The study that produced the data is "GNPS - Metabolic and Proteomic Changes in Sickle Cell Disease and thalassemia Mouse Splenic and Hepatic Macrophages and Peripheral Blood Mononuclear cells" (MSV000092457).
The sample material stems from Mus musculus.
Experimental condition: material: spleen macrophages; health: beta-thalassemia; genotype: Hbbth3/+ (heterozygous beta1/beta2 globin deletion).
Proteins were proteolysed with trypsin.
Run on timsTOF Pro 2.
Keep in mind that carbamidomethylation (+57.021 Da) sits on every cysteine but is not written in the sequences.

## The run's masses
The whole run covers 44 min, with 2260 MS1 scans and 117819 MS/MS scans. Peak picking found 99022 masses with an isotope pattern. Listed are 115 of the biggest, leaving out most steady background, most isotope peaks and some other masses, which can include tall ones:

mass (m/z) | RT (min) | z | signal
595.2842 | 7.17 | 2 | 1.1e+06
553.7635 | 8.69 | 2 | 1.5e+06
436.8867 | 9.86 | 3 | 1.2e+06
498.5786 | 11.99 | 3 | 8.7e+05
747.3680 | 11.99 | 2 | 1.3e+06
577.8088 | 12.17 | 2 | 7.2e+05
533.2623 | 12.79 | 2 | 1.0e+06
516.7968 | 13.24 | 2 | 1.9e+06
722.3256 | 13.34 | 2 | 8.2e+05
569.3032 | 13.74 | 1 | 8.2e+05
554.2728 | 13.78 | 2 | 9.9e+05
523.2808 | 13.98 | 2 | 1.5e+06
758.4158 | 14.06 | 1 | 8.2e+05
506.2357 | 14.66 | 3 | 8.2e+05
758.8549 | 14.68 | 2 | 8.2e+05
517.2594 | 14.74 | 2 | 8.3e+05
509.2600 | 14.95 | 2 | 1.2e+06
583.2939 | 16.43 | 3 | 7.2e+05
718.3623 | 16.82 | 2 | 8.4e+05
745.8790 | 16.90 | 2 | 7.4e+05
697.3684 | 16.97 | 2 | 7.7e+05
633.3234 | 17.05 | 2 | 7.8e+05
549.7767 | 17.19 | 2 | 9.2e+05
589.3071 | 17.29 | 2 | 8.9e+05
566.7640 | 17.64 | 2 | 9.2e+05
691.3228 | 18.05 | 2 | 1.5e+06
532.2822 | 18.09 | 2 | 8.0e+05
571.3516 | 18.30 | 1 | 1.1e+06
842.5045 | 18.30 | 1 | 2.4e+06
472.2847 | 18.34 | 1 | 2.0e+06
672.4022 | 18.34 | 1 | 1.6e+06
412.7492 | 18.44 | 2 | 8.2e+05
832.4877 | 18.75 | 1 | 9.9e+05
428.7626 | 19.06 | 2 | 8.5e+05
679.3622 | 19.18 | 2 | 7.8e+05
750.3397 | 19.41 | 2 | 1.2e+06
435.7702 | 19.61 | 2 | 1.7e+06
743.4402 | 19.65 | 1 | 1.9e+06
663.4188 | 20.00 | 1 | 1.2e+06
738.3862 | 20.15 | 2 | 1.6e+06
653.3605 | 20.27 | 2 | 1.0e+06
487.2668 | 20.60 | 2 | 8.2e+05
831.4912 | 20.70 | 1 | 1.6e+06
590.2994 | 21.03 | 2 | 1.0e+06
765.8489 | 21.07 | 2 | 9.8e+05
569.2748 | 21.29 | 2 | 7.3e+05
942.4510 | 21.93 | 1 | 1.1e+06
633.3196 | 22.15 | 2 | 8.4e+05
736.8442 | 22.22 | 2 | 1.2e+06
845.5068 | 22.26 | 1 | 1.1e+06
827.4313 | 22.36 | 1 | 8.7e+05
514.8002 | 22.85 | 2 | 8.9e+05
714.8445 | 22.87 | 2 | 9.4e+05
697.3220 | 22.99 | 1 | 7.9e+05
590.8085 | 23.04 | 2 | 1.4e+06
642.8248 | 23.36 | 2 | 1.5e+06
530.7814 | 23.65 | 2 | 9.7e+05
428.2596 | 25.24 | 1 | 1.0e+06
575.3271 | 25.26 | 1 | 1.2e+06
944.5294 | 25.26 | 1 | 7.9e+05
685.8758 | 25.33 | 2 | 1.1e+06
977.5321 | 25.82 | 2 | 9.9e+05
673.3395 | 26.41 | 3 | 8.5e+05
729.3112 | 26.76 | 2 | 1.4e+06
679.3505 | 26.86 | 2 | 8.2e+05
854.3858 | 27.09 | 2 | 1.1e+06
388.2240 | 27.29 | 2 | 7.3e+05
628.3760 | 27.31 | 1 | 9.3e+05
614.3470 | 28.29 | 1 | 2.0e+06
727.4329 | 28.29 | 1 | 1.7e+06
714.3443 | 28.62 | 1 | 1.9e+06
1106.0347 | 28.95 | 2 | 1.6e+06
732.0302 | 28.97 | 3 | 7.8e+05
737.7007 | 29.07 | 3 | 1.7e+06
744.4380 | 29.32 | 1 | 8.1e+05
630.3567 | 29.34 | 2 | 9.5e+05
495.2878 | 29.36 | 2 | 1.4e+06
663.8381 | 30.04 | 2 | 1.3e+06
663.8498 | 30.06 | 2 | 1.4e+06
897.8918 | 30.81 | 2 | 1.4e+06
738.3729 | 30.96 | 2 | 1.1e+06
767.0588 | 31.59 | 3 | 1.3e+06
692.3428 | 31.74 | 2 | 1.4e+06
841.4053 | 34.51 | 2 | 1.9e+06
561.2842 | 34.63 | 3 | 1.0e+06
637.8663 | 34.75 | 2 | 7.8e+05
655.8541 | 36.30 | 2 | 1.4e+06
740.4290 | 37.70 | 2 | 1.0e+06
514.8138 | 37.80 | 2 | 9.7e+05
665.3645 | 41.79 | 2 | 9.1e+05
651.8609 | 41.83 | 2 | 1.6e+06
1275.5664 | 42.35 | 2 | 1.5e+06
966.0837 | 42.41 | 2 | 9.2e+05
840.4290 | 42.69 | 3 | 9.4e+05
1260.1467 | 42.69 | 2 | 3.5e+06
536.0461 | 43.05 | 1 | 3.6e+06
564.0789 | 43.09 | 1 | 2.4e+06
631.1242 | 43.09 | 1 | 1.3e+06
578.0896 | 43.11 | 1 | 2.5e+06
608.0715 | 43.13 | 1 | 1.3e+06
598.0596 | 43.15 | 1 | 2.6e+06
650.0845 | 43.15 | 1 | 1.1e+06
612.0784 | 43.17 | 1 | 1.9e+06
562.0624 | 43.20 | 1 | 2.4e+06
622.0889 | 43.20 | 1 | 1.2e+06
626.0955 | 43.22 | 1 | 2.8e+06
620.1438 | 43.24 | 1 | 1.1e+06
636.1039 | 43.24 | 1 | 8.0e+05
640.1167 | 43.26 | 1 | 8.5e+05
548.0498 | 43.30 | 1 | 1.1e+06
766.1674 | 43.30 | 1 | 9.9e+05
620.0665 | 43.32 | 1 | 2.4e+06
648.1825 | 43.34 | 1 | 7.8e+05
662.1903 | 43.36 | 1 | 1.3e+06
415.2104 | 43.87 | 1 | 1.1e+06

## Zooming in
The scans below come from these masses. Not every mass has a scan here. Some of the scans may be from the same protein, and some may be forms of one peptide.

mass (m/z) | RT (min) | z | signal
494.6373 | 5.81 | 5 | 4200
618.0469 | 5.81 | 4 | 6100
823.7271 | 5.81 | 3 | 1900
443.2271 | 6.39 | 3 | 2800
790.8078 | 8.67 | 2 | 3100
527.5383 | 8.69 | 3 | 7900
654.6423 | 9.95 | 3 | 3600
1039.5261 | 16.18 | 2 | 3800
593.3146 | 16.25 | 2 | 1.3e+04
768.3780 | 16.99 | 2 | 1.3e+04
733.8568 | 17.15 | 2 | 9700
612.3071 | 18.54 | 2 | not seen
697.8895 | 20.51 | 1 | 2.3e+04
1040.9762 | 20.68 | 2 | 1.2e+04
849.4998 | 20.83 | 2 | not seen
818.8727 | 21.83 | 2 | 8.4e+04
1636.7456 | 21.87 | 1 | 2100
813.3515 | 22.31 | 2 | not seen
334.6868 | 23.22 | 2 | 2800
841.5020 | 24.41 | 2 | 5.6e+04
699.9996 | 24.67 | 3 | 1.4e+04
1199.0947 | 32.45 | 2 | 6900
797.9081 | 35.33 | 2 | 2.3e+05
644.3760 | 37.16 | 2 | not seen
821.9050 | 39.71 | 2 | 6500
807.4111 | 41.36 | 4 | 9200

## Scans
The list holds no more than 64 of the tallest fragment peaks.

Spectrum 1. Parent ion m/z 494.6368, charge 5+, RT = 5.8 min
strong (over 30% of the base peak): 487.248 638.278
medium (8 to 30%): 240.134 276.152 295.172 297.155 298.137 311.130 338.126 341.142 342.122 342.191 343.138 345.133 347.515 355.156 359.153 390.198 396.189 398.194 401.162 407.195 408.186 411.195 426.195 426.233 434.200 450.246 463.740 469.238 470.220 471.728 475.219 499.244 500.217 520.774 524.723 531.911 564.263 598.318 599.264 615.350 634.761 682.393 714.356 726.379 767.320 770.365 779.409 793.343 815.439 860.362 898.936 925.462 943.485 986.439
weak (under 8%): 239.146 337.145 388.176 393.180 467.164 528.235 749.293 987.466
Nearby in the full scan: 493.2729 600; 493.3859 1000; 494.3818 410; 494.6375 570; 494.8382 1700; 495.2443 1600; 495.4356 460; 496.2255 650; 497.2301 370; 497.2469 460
Peak identities: {"276.152": "y2 +EK", "390.198": "y3 +N", "487.248": "y4 +P", "615.350": "y5 +K", "943.485": "y8 +EAQ", "520.774": "y9++ +P", "347.515": "y9+++", "714.356": "y13++", "469.238": "y4-H2O", "470.220": "y4-NH3", "598.318": "y5-NH3", "726.379": "y6-NH3", "925.462": "y8-H2O", "463.740": "y8-NH3++", "770.365": "y14-NH3++", "898.936": "y16-NH3++", "426.195": "b4-H2O", "638.278": "b6-H2O", "767.320": "b7-H2O", "298.137": "internal PEA", "341.142": "internal PNE", "426.233": "internal KPEA", "599.264": "internal PDEKE"}
Best hit: EGEKPDEKESGDKPEAQKPNEK
How sure: 90%

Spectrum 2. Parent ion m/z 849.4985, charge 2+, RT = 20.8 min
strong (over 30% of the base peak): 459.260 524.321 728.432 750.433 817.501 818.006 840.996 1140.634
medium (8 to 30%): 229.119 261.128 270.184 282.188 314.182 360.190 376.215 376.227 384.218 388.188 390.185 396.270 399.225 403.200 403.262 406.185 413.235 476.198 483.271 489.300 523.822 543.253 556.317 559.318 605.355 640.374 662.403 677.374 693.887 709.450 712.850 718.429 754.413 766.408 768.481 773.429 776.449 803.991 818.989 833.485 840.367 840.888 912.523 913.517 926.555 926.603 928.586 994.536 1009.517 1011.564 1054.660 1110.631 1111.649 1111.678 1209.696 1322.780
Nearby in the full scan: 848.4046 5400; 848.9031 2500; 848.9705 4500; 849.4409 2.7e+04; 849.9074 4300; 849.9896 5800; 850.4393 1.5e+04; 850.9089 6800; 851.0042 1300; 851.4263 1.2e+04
Peak identities: {"376.215": "y3 +QTK", "489.300": "y4 +L", "926.555": "y9", "1054.660": "y10 +K", "1111.678": "y11 +G", "693.887": "y14++ +M(+15.99)GA", "750.433": "y15++ +I", "459.260": "b4", "1011.564": "b11", "1110.631": "b12 +V", "1209.696": "b13 +V", "605.355": "b13++", "1322.780": "b14 +L", "776.449": "b16++ +QT", "718.429": "y15-CH4SO++", "994.536": "b11-NH3", "817.501": "precursor-CH4SO++", "840.996": "precursor-NH3++", "314.182": "internal GAGK", "360.190": "internal VIM(+15.99)", "818.006": "precursor-CH4SO++ 13C"}
Best hit: VVIM(+15.99)GAGKPAAVVLQTK
How sure: 99%

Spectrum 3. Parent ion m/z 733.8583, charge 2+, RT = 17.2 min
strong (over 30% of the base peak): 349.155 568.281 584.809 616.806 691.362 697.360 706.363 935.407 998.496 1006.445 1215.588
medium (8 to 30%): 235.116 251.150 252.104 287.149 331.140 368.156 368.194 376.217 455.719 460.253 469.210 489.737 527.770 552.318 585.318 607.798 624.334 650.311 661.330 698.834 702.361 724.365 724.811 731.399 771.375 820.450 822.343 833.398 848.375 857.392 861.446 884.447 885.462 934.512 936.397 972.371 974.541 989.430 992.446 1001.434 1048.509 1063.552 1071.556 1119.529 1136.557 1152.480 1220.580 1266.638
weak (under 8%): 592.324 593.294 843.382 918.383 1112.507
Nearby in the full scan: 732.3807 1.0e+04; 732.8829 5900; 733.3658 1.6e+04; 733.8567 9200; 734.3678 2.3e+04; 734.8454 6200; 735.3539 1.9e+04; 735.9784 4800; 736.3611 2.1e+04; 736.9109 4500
Peak identities: {"376.217": "y3 +QTK", "624.334": "y5 +TF", "771.375": "y6 +M(+15.99)", "884.447": "y7 +L", "998.496": "y8 +N", "568.281": "y9++ +H", "616.806": "y10++ +P", "469.210": "b4", "843.382": "b7 +NLM(+15.99)", "820.450": "y7-CH4SO", "1071.556": "y9-CH4SO", "1215.588": "y10-NH3", "584.809": "y10-CH4SO++", "607.798": "y10-H2O++"}
Best hit: AYPHNLM(+15.99)TFQTK
How sure: 99%

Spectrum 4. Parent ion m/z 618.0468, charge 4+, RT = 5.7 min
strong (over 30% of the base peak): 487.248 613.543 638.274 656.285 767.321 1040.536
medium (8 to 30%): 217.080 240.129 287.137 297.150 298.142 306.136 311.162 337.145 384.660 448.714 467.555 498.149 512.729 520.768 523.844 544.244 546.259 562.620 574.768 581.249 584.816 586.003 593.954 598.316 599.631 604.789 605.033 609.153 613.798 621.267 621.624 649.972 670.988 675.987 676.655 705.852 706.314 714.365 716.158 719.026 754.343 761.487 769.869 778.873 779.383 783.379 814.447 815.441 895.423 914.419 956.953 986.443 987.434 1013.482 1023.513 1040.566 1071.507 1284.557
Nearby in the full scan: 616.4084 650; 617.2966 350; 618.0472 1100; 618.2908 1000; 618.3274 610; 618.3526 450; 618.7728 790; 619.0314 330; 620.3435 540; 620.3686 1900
Same neutral mass as scan 1, in a different charge state and at about the same time. Shared peaks include scan 1's y4, y9++ and y13++.
Peak identities: {"487.248": "y4", "814.447": "y7 +AQK", "1040.536": "y9 +PE", "520.768": "y9++", "584.816": "y10++ +K", "714.365": "y13++ +SGD", "778.873": "y14++ +E", "1013.482": "y18++", "675.987": "y18+++", "656.285": "b6", "598.316": "y5-NH3", "1023.513": "y9-NH3", "705.852": "y13-NH3++", "769.869": "y14-H2O++", "638.274": "b6-H2O", "767.321": "b7-H2O", "384.660": "b7-NH3++", "895.423": "b8-H2O", "512.729": "b9-H2O++", "706.314": "b13-H2O++", "613.543": "precursor-H2O++++", "613.798": "precursor-NH3++++", "217.080": "internal ES"}
Best hit: EGEKPDEKESGDKPEAQKPNEK
How sure: 90%

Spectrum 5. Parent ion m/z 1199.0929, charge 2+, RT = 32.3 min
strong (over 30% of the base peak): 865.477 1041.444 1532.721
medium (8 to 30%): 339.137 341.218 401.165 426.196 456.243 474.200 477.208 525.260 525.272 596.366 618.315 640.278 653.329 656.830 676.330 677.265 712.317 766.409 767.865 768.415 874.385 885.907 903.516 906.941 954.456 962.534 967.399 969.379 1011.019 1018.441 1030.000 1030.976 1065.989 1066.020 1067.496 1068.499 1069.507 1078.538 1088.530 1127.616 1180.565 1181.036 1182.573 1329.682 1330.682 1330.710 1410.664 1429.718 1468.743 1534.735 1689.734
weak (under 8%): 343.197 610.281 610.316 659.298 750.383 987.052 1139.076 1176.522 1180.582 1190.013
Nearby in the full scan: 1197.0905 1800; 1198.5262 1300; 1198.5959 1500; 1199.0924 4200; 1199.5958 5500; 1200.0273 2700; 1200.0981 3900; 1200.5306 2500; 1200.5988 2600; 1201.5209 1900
Peak identities: {"1041.444": "y8", "1532.721": "y13", "1078.538": "y19++", "341.218": "b4", "766.409": "b8", "865.477": "b9 +V", "962.534": "b10 +P", "426.196": "internal PAQE"}
Best hit: GAIVPAQEVPPPTVPM(+15.99)DYSWAR
How sure: 90%

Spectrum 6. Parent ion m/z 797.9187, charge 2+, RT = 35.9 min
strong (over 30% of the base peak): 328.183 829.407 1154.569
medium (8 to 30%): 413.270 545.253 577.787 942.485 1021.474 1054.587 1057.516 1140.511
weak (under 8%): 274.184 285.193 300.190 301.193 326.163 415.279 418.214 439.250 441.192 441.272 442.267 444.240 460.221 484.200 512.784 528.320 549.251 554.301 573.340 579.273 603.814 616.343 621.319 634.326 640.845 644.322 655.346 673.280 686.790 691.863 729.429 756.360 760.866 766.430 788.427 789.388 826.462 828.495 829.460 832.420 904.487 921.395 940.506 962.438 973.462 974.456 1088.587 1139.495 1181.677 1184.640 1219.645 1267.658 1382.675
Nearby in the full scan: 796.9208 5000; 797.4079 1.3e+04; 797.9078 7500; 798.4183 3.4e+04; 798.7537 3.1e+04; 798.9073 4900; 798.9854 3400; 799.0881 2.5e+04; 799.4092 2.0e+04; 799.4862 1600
Peak identities: {"829.407": "y7", "942.485": "y8 +L", "1057.516": "y9 +D", "1154.569": "y10 +P", "577.787": "y10++", "1267.658": "y11 +L", "634.326": "y11++", "1382.675": "y12 +D", "328.183": "b3 +VLD", "441.272": "b4 +L", "766.430": "b7 +PDL", "300.190": "a3"}
Best hit: VLDLPDLPEDELAR
How sure: 90%

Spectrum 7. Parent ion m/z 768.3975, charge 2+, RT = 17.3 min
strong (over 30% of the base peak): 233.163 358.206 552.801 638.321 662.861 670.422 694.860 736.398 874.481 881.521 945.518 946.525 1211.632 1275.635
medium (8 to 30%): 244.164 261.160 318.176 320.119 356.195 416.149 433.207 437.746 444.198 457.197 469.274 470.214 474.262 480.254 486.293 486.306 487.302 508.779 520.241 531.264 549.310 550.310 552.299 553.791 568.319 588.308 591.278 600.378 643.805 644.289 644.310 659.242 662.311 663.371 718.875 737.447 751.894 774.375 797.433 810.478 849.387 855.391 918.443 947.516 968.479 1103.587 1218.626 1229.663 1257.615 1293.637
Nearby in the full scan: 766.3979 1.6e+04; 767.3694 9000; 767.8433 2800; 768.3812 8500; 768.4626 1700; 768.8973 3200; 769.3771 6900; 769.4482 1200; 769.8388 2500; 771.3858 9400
Peak identities: {"244.164": "y2 +PK", "358.206": "y3 +N", "486.306": "y4 +K", "670.422": "y6 +AI", "874.481": "y8 +GM(+15.99)", "437.746": "y8++", "945.518": "y9 +A", "508.779": "y10++ +A", "1103.587": "y11 +S", "552.299": "y11++", "1218.626": "y12 +D", "1275.635": "y13 +G", "638.321": "y13++", "694.860": "y14++ +L", "261.160": "b2 +FL", "318.176": "b3 +G", "433.207": "b4 +D", "520.241": "b5 +S", "591.278": "b6 +A", "662.311": "b7 +A", "469.274": "y4-NH3", "810.478": "y8-CH4SO", "881.521": "y9-CH4SO", "1211.632": "y13-CH4SO", "1257.615": "y13-H2O", "662.861": "y14-CH4SO++", "644.310": "b7-H2O", "233.163": "a2", "736.398": "precursor-CH4SO++", "946.525": "y9 13C"}
Best hit: FLGDSAAGM(+15.99)AIKNPK
How sure: 99%

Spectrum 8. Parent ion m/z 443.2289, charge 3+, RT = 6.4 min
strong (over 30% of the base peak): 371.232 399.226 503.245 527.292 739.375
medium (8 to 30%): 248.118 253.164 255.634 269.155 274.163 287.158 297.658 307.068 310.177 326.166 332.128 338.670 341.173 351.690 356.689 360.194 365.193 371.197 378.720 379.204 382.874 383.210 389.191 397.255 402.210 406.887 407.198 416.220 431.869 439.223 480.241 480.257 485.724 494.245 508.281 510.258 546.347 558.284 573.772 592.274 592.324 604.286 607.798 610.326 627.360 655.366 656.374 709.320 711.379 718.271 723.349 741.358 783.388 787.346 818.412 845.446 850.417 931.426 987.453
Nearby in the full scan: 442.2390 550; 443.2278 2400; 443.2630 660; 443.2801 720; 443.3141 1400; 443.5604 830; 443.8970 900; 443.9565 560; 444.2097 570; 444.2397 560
Peak identities: {"397.255": "y3 +HLK", "607.798": "y9++", "527.292": "b4", "931.426": "b7 +M(+15.99)EQ", "508.281": "y4-NH3", "783.388": "y6-H2O", "253.164": "b2-NH3", "510.258": "b4-NH3", "255.634": "b4-NH3++", "610.326": "b5-CH4SO", "739.375": "b6-CH4SO"}
Best hit: LREQM(+15.99)EQHLK
How sure: 90%

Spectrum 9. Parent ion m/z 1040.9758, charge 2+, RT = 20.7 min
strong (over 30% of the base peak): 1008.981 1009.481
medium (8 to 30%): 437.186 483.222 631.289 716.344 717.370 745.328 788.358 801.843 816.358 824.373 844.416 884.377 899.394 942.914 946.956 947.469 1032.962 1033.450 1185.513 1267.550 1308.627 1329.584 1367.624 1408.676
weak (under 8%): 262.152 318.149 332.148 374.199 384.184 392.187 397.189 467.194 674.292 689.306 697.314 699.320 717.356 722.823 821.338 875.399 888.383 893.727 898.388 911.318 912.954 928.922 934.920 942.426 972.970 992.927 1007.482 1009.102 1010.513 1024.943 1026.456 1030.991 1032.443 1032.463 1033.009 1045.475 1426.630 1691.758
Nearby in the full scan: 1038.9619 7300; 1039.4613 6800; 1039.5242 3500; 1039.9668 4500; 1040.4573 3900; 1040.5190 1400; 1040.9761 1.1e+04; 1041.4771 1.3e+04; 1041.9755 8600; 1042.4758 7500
Peak identities: {"262.152": "y2 +SR", "844.416": "y7", "1007.482": "y8 +Y", "1408.676": "y13", "318.149": "b2 +(+42.01)-M(+15.99)K", "888.383": "b8", "397.189": "b3-H2O", "674.292": "b12-H2O++", "722.823": "b13-H2O++", "1008.981": "precursor-CH4SO++", "1032.463": "precursor-NH3++", "1009.481": "precursor-CH4SO++ 13C"}
Best hit: (+42.01)-M(+15.99)KPEETGGSVYQPLDESR
How sure: 90%

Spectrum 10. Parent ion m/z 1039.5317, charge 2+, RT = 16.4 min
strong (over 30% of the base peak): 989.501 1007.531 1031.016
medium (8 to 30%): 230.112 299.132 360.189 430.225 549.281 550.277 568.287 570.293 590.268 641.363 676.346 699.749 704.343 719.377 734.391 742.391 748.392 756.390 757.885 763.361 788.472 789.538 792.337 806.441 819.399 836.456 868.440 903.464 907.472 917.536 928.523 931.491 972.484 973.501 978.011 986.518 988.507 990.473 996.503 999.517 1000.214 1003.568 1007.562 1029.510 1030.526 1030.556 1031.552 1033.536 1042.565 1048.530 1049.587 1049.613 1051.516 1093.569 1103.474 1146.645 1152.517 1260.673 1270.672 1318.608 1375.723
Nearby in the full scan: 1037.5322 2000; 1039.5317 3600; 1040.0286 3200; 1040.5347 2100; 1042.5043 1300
Peak identities: {"1048.530": "y9", "1260.673": "y11 +IV", "756.390": "y13++ +HN", "868.440": "y15++ +SH", "230.112": "b3 +GAT", "430.225": "b5 +LS", "704.343": "b7 +HH", "931.491": "b9 +NI", "1030.556": "b10 +V", "549.281": "b6-H2O", "1007.531": "precursor-CH4SO++", "1030.526": "precursor-H2O++", "1031.016": "precursor-NH3++"}
Best hit: GATLSHHNIVNNSM(+15.99)LIGQR
How sure: 90%

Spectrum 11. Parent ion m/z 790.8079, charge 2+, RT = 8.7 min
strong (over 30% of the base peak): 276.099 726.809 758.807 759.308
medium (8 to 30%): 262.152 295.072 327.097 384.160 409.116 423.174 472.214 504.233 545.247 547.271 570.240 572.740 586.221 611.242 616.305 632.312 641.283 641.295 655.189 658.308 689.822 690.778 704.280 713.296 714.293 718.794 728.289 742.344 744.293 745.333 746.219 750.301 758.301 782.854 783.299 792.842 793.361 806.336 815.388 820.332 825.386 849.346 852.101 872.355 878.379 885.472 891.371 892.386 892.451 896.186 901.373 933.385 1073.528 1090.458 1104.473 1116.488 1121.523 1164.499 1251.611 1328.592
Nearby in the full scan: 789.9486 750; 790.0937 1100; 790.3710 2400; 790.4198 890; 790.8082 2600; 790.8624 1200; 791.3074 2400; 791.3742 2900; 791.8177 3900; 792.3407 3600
Peak identities: {"262.152": "y2 +SR", "641.283": "y5 +YSE", "891.371": "y7 +YS", "295.072": "b2 +M(+15.99)M(+15.99)", "409.116": "b3 +N"}
Best hit: M(+15.99)M(+15.99)NGSHYSYSESR
How sure: 90%

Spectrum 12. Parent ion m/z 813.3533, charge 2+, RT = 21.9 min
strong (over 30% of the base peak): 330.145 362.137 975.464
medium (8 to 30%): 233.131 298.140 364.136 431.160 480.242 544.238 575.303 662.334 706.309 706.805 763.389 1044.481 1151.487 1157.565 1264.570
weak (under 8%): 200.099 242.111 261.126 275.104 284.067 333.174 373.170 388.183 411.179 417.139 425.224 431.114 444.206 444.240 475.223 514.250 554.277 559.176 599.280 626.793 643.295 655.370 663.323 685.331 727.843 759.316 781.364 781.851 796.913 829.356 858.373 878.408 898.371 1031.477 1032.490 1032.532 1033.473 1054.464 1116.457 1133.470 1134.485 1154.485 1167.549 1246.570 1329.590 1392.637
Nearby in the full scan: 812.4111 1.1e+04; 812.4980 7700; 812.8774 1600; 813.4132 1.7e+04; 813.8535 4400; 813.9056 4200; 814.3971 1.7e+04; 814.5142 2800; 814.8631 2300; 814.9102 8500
Peak identities: {"333.174": "y3 +DAK", "575.303": "y5 +LE", "662.334": "y6 +S", "763.389": "y7 +T", "878.408": "y8 +D", "1151.487": "y10 +CP(+15.99)", "1264.570": "y11 +I", "706.309": "y12++ +M(+15.99)", "362.137": "b3 +DVM(+15.99)", "475.223": "b4 +I", "444.206": "y4-H2O", "1133.470": "y10-H2O", "1246.570": "y11-H2O", "298.140": "b3-CH4SO", "706.805": "y12++ 13C"}
Best hit: DVM(+15.99)ICP(+15.99)DTSLEDAK
How sure: 90%

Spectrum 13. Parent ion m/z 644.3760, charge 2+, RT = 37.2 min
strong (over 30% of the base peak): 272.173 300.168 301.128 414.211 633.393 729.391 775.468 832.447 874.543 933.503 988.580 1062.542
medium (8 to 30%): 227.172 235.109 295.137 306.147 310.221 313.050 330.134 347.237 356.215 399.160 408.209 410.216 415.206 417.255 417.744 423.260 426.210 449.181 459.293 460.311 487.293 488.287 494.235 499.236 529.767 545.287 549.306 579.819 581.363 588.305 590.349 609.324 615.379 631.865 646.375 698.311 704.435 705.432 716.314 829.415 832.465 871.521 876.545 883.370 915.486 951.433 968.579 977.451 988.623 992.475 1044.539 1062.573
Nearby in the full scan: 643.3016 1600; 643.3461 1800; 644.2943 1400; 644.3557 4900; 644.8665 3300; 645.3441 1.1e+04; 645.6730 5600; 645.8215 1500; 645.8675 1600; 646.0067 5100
Peak identities: {"423.260": "y3 +YLK", "633.393": "y5 +PL", "704.435": "y6 +A", "775.468": "y7 +A", "874.543": "y8 +V", "988.580": "y9 +N", "300.168": "b2 +LW", "414.211": "b3 +N", "272.173": "a2", "487.293": "internal PLYL"}
Best hit: LWNVAAPLYLK
How sure: 99%

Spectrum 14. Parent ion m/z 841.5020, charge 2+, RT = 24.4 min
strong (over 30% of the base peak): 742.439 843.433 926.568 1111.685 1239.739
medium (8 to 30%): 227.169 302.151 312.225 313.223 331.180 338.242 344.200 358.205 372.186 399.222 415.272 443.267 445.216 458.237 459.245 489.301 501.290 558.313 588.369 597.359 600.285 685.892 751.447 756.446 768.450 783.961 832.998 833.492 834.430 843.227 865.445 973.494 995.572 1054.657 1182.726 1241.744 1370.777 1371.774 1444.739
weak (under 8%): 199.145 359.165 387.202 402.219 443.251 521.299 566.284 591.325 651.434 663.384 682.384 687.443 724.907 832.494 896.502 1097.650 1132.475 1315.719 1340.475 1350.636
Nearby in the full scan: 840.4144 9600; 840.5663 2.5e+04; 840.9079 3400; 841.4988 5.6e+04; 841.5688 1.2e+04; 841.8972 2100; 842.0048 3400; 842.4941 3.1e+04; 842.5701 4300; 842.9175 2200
Relative to scan 2, the neutral mass is about 15.99 Da lighter. The peaks in common include that scan's y4, y9, y10 and y11. Shifted by that mass, divided by the ion's charge: that scan's b4 to 443.267, b11 to 995.572, b13++ to 597.359, b16++ to 768.450, y14++ to 685.892.
Peak identities: {"489.301": "y4", "588.369": "y5 +V", "687.443": "y6 +V", "926.568": "y9 +PAA", "1054.657": "y10 +K", "1111.685": "y11 +G", "1182.726": "y12 +A", "1239.739": "y13 +G", "1370.777": "y14 +M", "685.892": "y14++", "742.439": "y15++ +I", "199.145": "b2 +VV", "312.225": "b3 +I", "443.267": "b4 +M", "756.446": "b8", "995.572": "b11 +PAA", "597.359": "b13++ +VV", "768.450": "b16++ +LQT", "358.205": "y3-H2O", "415.272": "a4", "832.494": "precursor-H2O++", "832.998": "precursor-NH3++", "302.151": "internal IMG", "344.200": "internal VIM"}
Best hit: VVIMGAGKPAAVVLQTK
How sure: 99%

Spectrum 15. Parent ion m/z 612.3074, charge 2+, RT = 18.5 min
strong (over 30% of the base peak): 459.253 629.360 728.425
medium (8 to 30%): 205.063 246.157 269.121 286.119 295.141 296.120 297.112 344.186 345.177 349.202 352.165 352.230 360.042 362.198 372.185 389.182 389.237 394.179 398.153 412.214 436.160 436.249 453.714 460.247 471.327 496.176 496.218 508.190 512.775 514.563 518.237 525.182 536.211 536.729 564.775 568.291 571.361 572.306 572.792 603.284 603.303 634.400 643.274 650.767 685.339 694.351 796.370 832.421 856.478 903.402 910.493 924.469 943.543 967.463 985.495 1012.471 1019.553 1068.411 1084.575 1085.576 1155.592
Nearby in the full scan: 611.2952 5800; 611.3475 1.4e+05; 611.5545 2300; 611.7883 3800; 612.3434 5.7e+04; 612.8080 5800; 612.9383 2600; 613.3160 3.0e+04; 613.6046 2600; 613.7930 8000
Peak identities: {"362.198": "y3 +SQK", "459.253": "y4 +P", "629.360": "y6 +GL", "728.425": "y7 +V", "856.478": "y8 +Q", "1019.553": "y9 +Y", "205.063": "b2 +GM(+15.99)", "496.176": "b4 +YQ", "344.186": "y3-H2O", "345.177": "y3-NH3", "603.303": "precursor-H2O++"}
Best hit: GM(+15.99)YQVGLPSQK
How sure: 99%

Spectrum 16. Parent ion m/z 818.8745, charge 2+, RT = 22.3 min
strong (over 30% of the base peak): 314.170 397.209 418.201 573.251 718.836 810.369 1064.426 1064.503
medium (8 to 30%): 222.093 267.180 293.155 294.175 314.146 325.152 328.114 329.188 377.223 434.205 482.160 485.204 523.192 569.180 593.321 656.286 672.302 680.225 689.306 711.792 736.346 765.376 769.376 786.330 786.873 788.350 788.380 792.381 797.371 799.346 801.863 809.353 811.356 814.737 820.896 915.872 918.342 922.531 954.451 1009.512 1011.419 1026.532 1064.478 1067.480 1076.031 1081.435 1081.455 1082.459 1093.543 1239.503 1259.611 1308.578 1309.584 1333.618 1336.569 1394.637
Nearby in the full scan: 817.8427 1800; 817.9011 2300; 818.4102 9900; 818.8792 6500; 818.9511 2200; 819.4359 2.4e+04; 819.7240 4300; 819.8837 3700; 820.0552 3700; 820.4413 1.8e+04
Peak identities: {"1064.503": "y9", "1308.578": "y11 +DE", "718.836": "y12++ +K", "329.188": "b3 +AEK", "573.251": "b5 +DE", "672.302": "b12++", "377.223": "y3-H2O", "810.369": "precursor-NH3++", "1309.584": "y11 13C"}
Best hit: AEKDEPGAWEETFK
How sure: 90%

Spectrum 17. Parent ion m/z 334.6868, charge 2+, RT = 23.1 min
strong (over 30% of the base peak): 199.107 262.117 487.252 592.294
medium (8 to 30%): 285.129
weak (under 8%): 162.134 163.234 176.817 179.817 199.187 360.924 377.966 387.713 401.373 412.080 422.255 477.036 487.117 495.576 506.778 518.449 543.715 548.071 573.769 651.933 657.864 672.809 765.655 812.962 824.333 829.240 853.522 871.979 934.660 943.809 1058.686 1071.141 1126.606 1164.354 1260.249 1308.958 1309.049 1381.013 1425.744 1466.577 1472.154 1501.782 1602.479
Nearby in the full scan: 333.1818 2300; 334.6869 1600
Peak identities: none
Best hit: unidentified

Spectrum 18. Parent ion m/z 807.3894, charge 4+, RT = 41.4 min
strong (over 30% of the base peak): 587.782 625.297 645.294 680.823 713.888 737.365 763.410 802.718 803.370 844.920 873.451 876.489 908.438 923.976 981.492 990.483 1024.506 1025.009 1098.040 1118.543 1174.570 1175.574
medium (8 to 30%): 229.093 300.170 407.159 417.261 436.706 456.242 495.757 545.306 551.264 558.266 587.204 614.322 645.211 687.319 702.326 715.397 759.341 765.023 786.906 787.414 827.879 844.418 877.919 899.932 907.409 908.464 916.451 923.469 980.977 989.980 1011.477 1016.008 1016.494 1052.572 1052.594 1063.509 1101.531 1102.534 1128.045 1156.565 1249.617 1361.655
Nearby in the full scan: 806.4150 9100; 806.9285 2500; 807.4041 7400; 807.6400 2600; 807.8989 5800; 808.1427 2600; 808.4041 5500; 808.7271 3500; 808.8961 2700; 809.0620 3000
Peak identities: {"907.409": "y8", "1174.570": "y11 +GPL", "587.782": "y11++", "680.823": "y12++ +W", "737.365": "y13++ +L", "786.906": "y14++ +V", "844.418": "y15++ +D", "908.438": "y16++ +Q", "989.980": "y17++ +Y", "1063.509": "y18++ +F", "923.469": "y25+++", "558.266": "b5", "645.294": "b6 +S", "702.326": "b7 +G", "803.370": "b8 +T", "916.451": "b9 +L", "1101.531": "b11 +GQ", "551.264": "b11++", "827.879": "b15++", "1361.655": "b25++", "1156.565": "y11-H2O", "899.932": "y16-NH3++", "980.977": "y17-H2O++", "1118.543": "y19-H2O++", "456.242": "internal QDVL", "787.414": "y14++ 13C", "1175.574": "y11 13C"}
Best hit: FSSHVSGTLGQFYQDVLWGPLDTADDSKR
How sure: 99%

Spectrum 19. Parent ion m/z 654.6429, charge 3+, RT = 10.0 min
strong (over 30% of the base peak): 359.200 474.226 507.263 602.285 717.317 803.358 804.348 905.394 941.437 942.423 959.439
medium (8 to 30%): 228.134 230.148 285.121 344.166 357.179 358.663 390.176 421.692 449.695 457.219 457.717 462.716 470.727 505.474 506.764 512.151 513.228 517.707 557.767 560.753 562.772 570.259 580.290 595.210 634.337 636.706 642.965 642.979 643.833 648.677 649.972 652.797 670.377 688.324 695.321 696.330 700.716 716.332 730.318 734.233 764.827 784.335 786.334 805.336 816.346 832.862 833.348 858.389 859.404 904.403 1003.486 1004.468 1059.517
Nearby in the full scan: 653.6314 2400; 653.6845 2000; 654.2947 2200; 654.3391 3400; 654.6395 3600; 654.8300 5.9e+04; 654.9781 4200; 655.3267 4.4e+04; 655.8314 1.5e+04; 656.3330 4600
Peak identities: {"359.200": "y3 +SPR", "474.226": "y4 +D", "602.285": "y6 +GA", "716.332": "y7 +N", "358.663": "y7++", "803.358": "y8 +S", "904.403": "y9 +T", "1003.486": "y10 +V", "688.324": "y14++", "858.389": "b9", "959.439": "b10 +T", "580.290": "b12++ +VT", "786.334": "y8-NH3", "513.228": "b5-NH3", "570.259": "b6-NH3", "784.335": "b8-NH3", "941.437": "b10-H2O", "942.423": "b10-NH3"}
Best hit: KGTENGVN(+0.98)GTVTSNGADSPR
How sure: 50%
Alternatives: KGTEN(+0.98)GVNGTVTSNGADSPR, probability 35%; none of these, probability 15%
These differ only in where the modification sits.

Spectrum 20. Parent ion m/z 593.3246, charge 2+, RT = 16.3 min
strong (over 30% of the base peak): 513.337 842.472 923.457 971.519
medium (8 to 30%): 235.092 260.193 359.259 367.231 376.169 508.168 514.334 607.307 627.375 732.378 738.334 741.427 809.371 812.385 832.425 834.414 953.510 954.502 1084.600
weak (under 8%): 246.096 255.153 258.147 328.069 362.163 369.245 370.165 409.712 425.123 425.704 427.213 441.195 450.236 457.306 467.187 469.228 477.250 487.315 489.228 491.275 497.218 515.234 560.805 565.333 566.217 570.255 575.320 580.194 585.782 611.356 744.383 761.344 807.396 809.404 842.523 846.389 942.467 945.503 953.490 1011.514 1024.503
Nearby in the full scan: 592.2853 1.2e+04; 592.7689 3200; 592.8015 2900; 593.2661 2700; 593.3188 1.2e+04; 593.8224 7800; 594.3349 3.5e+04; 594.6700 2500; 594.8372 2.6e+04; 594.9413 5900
Peak identities: {"260.193": "y2 +LK", "359.259": "y3 +V", "513.337": "y5 +PG", "627.375": "y6 +N", "741.427": "y7 +N", "842.472": "y8 +T", "971.519": "y9 +E", "1084.600": "y10 +I", "953.510": "y9-H2O", "954.502": "y9-NH3", "477.250": "y9-H2O++", "427.213": "b4-H2O", "809.371": "b8-H2O", "367.231": "internal PGVL"}
Best hit: TIETNNPGVLK
How sure: 99%

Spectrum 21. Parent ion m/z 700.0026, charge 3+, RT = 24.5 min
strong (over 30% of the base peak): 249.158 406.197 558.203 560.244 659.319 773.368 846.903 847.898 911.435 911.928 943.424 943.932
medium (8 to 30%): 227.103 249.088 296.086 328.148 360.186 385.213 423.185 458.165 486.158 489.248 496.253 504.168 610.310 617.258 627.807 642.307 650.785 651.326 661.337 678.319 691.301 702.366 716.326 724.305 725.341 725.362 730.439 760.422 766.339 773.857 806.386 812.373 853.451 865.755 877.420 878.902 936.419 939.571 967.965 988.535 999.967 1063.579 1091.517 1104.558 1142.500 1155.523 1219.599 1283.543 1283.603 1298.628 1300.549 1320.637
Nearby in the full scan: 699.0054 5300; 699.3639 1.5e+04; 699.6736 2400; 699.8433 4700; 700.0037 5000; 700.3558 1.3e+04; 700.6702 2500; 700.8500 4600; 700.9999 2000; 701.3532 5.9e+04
Peak identities: {"423.185": "y3 +M(+15.99)EK", "560.244": "y4 +H", "659.319": "y5 +V", "806.386": "y6 +F", "877.420": "y7 +A", "1155.523": "y9 +DY", "1283.603": "y10 +K", "642.307": "y10++", "878.902": "y14++", "943.424": "y15++ +E", "999.967": "y16++ +I", "617.258": "b5", "716.326": "b6 +V", "911.928": "b15++", "496.253": "y4-CH4SO", "1091.517": "y9-CH4SO", "610.310": "y10-CH4SO++", "846.903": "y14-CH4SO++", "967.965": "y16-CH4SO++", "943.932": "y15++ 13C"}
Best hit: VIECDVVKDYAFVHM(+15.99)EK
How sure: 99%

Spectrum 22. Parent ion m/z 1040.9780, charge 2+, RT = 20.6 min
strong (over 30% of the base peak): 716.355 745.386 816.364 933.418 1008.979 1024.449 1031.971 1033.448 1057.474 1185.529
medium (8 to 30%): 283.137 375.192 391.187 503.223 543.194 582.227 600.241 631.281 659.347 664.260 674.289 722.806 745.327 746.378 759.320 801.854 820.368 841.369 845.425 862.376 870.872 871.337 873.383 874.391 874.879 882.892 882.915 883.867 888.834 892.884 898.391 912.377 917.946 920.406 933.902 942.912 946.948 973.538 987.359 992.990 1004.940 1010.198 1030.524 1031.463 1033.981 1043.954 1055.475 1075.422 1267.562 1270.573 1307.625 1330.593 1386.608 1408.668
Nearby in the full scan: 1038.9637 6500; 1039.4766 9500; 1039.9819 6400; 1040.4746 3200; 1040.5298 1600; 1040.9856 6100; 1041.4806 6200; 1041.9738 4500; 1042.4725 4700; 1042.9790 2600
Peak identities: {"391.187": "y3 +ESR", "716.355": "y6 +PLD", "1307.625": "y12", "1408.668": "y13 +T", "871.337": "b8-NH3", "674.289": "b12-H2O++", "1008.979": "precursor-CH4SO++", "1031.971": "precursor-H2O++"}
Best hit: (+42.01)-M(+15.99)KPEETGGSVYQPLDESR
How sure: 60%
Alternatives: none of these, probability 40%

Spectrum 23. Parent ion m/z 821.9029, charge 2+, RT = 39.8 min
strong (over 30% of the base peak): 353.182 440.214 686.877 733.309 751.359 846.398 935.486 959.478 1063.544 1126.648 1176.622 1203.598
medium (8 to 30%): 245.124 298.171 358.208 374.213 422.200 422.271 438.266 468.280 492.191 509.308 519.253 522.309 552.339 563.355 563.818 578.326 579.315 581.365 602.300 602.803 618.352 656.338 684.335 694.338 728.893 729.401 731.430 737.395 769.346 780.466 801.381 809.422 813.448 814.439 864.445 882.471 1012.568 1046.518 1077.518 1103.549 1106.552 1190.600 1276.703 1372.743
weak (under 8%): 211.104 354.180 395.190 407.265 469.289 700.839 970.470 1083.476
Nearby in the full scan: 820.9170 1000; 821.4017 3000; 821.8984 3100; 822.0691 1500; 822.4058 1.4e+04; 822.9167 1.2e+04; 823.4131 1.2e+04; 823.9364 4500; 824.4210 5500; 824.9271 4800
Peak identities: {"374.213": "y3 +QAR", "733.309": "y6 +DED", "846.398": "y7 +L", "959.478": "y8 +I", "1106.552": "y9 +F", "1203.598": "y10 +P", "602.300": "y10++", "353.182": "b3 +(-17.03)-QLQ", "440.214": "b4 +S", "684.335": "b6 +PF", "700.839": "y12-H2O++", "422.200": "b4-H2O", "519.253": "b5-H2O", "656.338": "a6"}
Best hit: (-17.03)-QLQSPFILDEDQAR
How sure: 99%
Apparently also in the isolation window: LGTPVLQALGDGDFIK (2+), giving y3 407.265, b5 468.280, y5 579.315, b6 581.365, y6 694.338, y7 751.359, b8 780.466, y8 864.445, y9 935.486, y10 1063.544, y11 1176.622, y13 1372.743

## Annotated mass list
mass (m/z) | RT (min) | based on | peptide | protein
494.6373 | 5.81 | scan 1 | EGEKPDEKESGDKPEAQKPNEK | Hyou1
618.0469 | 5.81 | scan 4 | EGEKPDEKESGDKPEAQKPNEK | Hyou1
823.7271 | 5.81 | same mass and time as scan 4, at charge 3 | EGEKPDEKESGDKPEAQKPNEK | Hyou1
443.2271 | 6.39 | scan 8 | LREQM(+15.99)EQHLK | Acsf2
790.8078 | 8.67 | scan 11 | M(+15.99)M(+15.99)NGSHYSYSESR | Park7
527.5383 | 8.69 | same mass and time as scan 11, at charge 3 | M(+15.99)M(+15.99)NGSHYSYSESR | Park7
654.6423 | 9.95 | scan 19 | KGTENGVN(+0.98)GTVTSNGADSPR (site uncertain) | Tram1
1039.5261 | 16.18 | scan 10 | GATLSHHNIVNNSM(+15.99)LIGQR | Acsf2
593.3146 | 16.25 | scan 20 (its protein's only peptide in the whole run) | TIETNNPGVLK | Cst7 (rests on one peptide)
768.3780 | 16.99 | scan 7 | FLGDSAAGM(+15.99)AIKNPK | Hyou1
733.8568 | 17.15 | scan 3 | AYPHNLM(+15.99)TFQTK | Tram1
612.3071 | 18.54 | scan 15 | GM(+15.99)YQVGLPSQK | Uap1l1
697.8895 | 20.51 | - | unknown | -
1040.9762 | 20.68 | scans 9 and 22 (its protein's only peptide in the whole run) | (+42.01)-M(+15.99)KPEETGGSVYQPLDESR | Ms4a3 (rests on one peptide)
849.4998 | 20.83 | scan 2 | VVIM(+15.99)GAGKPAAVVLQTK | Ganab
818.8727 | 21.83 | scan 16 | AEKDEPGAWEETFK | Ganab
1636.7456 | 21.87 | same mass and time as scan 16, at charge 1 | AEKDEPGAWEETFK | Ganab
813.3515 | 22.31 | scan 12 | DVM(+15.99)ICP(+15.99)DTSLEDAK | Park7
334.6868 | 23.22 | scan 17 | unknown | -
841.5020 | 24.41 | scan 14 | VVIMGAGKPAAVVLQTK | Ganab
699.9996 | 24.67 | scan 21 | VIECDVVKDYAFVHM(+15.99)EK | Rbm14
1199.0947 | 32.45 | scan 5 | GAIVPAQEVPPPTVPM(+15.99)DYSWAR | Acly
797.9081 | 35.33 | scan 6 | VLDLPDLPEDELAR | Hyou1
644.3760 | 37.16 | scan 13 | LWNVAAPLYLK | Ints4
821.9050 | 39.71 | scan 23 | (-17.03)-QLQSPFILDEDQAR | Uap1l1
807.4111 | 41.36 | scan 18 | FSSHVSGTLGQFYQDVLWGPLDTADDSKR | ITIH4 of Bos taurus, a contaminant

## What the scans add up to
- Scans 1, 4, 6 and 7: 3 peptides of Hypoxia up-regulated protein 1 (Hyou1, Q9JKR6). These scans cover residues 80-94, 648-669 and 705-718 of its 999 residues.
- Scans 2, 14 and 16: 2 peptides of Neutral alpha-glucosidase AB (Ganab, Q8BHN3). These scans cover residues 218-231 and 892-908 of its 944 residues.
- Scans 3 and 19: 2 peptides of Translocating chain-associated membrane protein 1 (Tram1, Q91V04). These scans cover residues 155-166 and 348-367 of its 374 residues.
- Scans 8 and 10: 2 peptides of Medium-chain acyl-CoA ligase ACSF2, mitochondrial (Acsf2, Q8VCW8). These scans cover residues 272-290 and 605-614 of its 615 residues.
- Scans 11 and 12: 2 peptides of Parkinson disease protein 7 homolog (Park7, Q99LX0). These scans cover residues 49-62 and 133-145 of its 189 residues.
- Scans 15 and 23: 2 peptides of UDP-N-acetylhexosamine pyrophosphorylase-like protein 1 (Uap1l1, Q3TW96). These scans cover residues 126-136 and 487-500 of its 507 residues.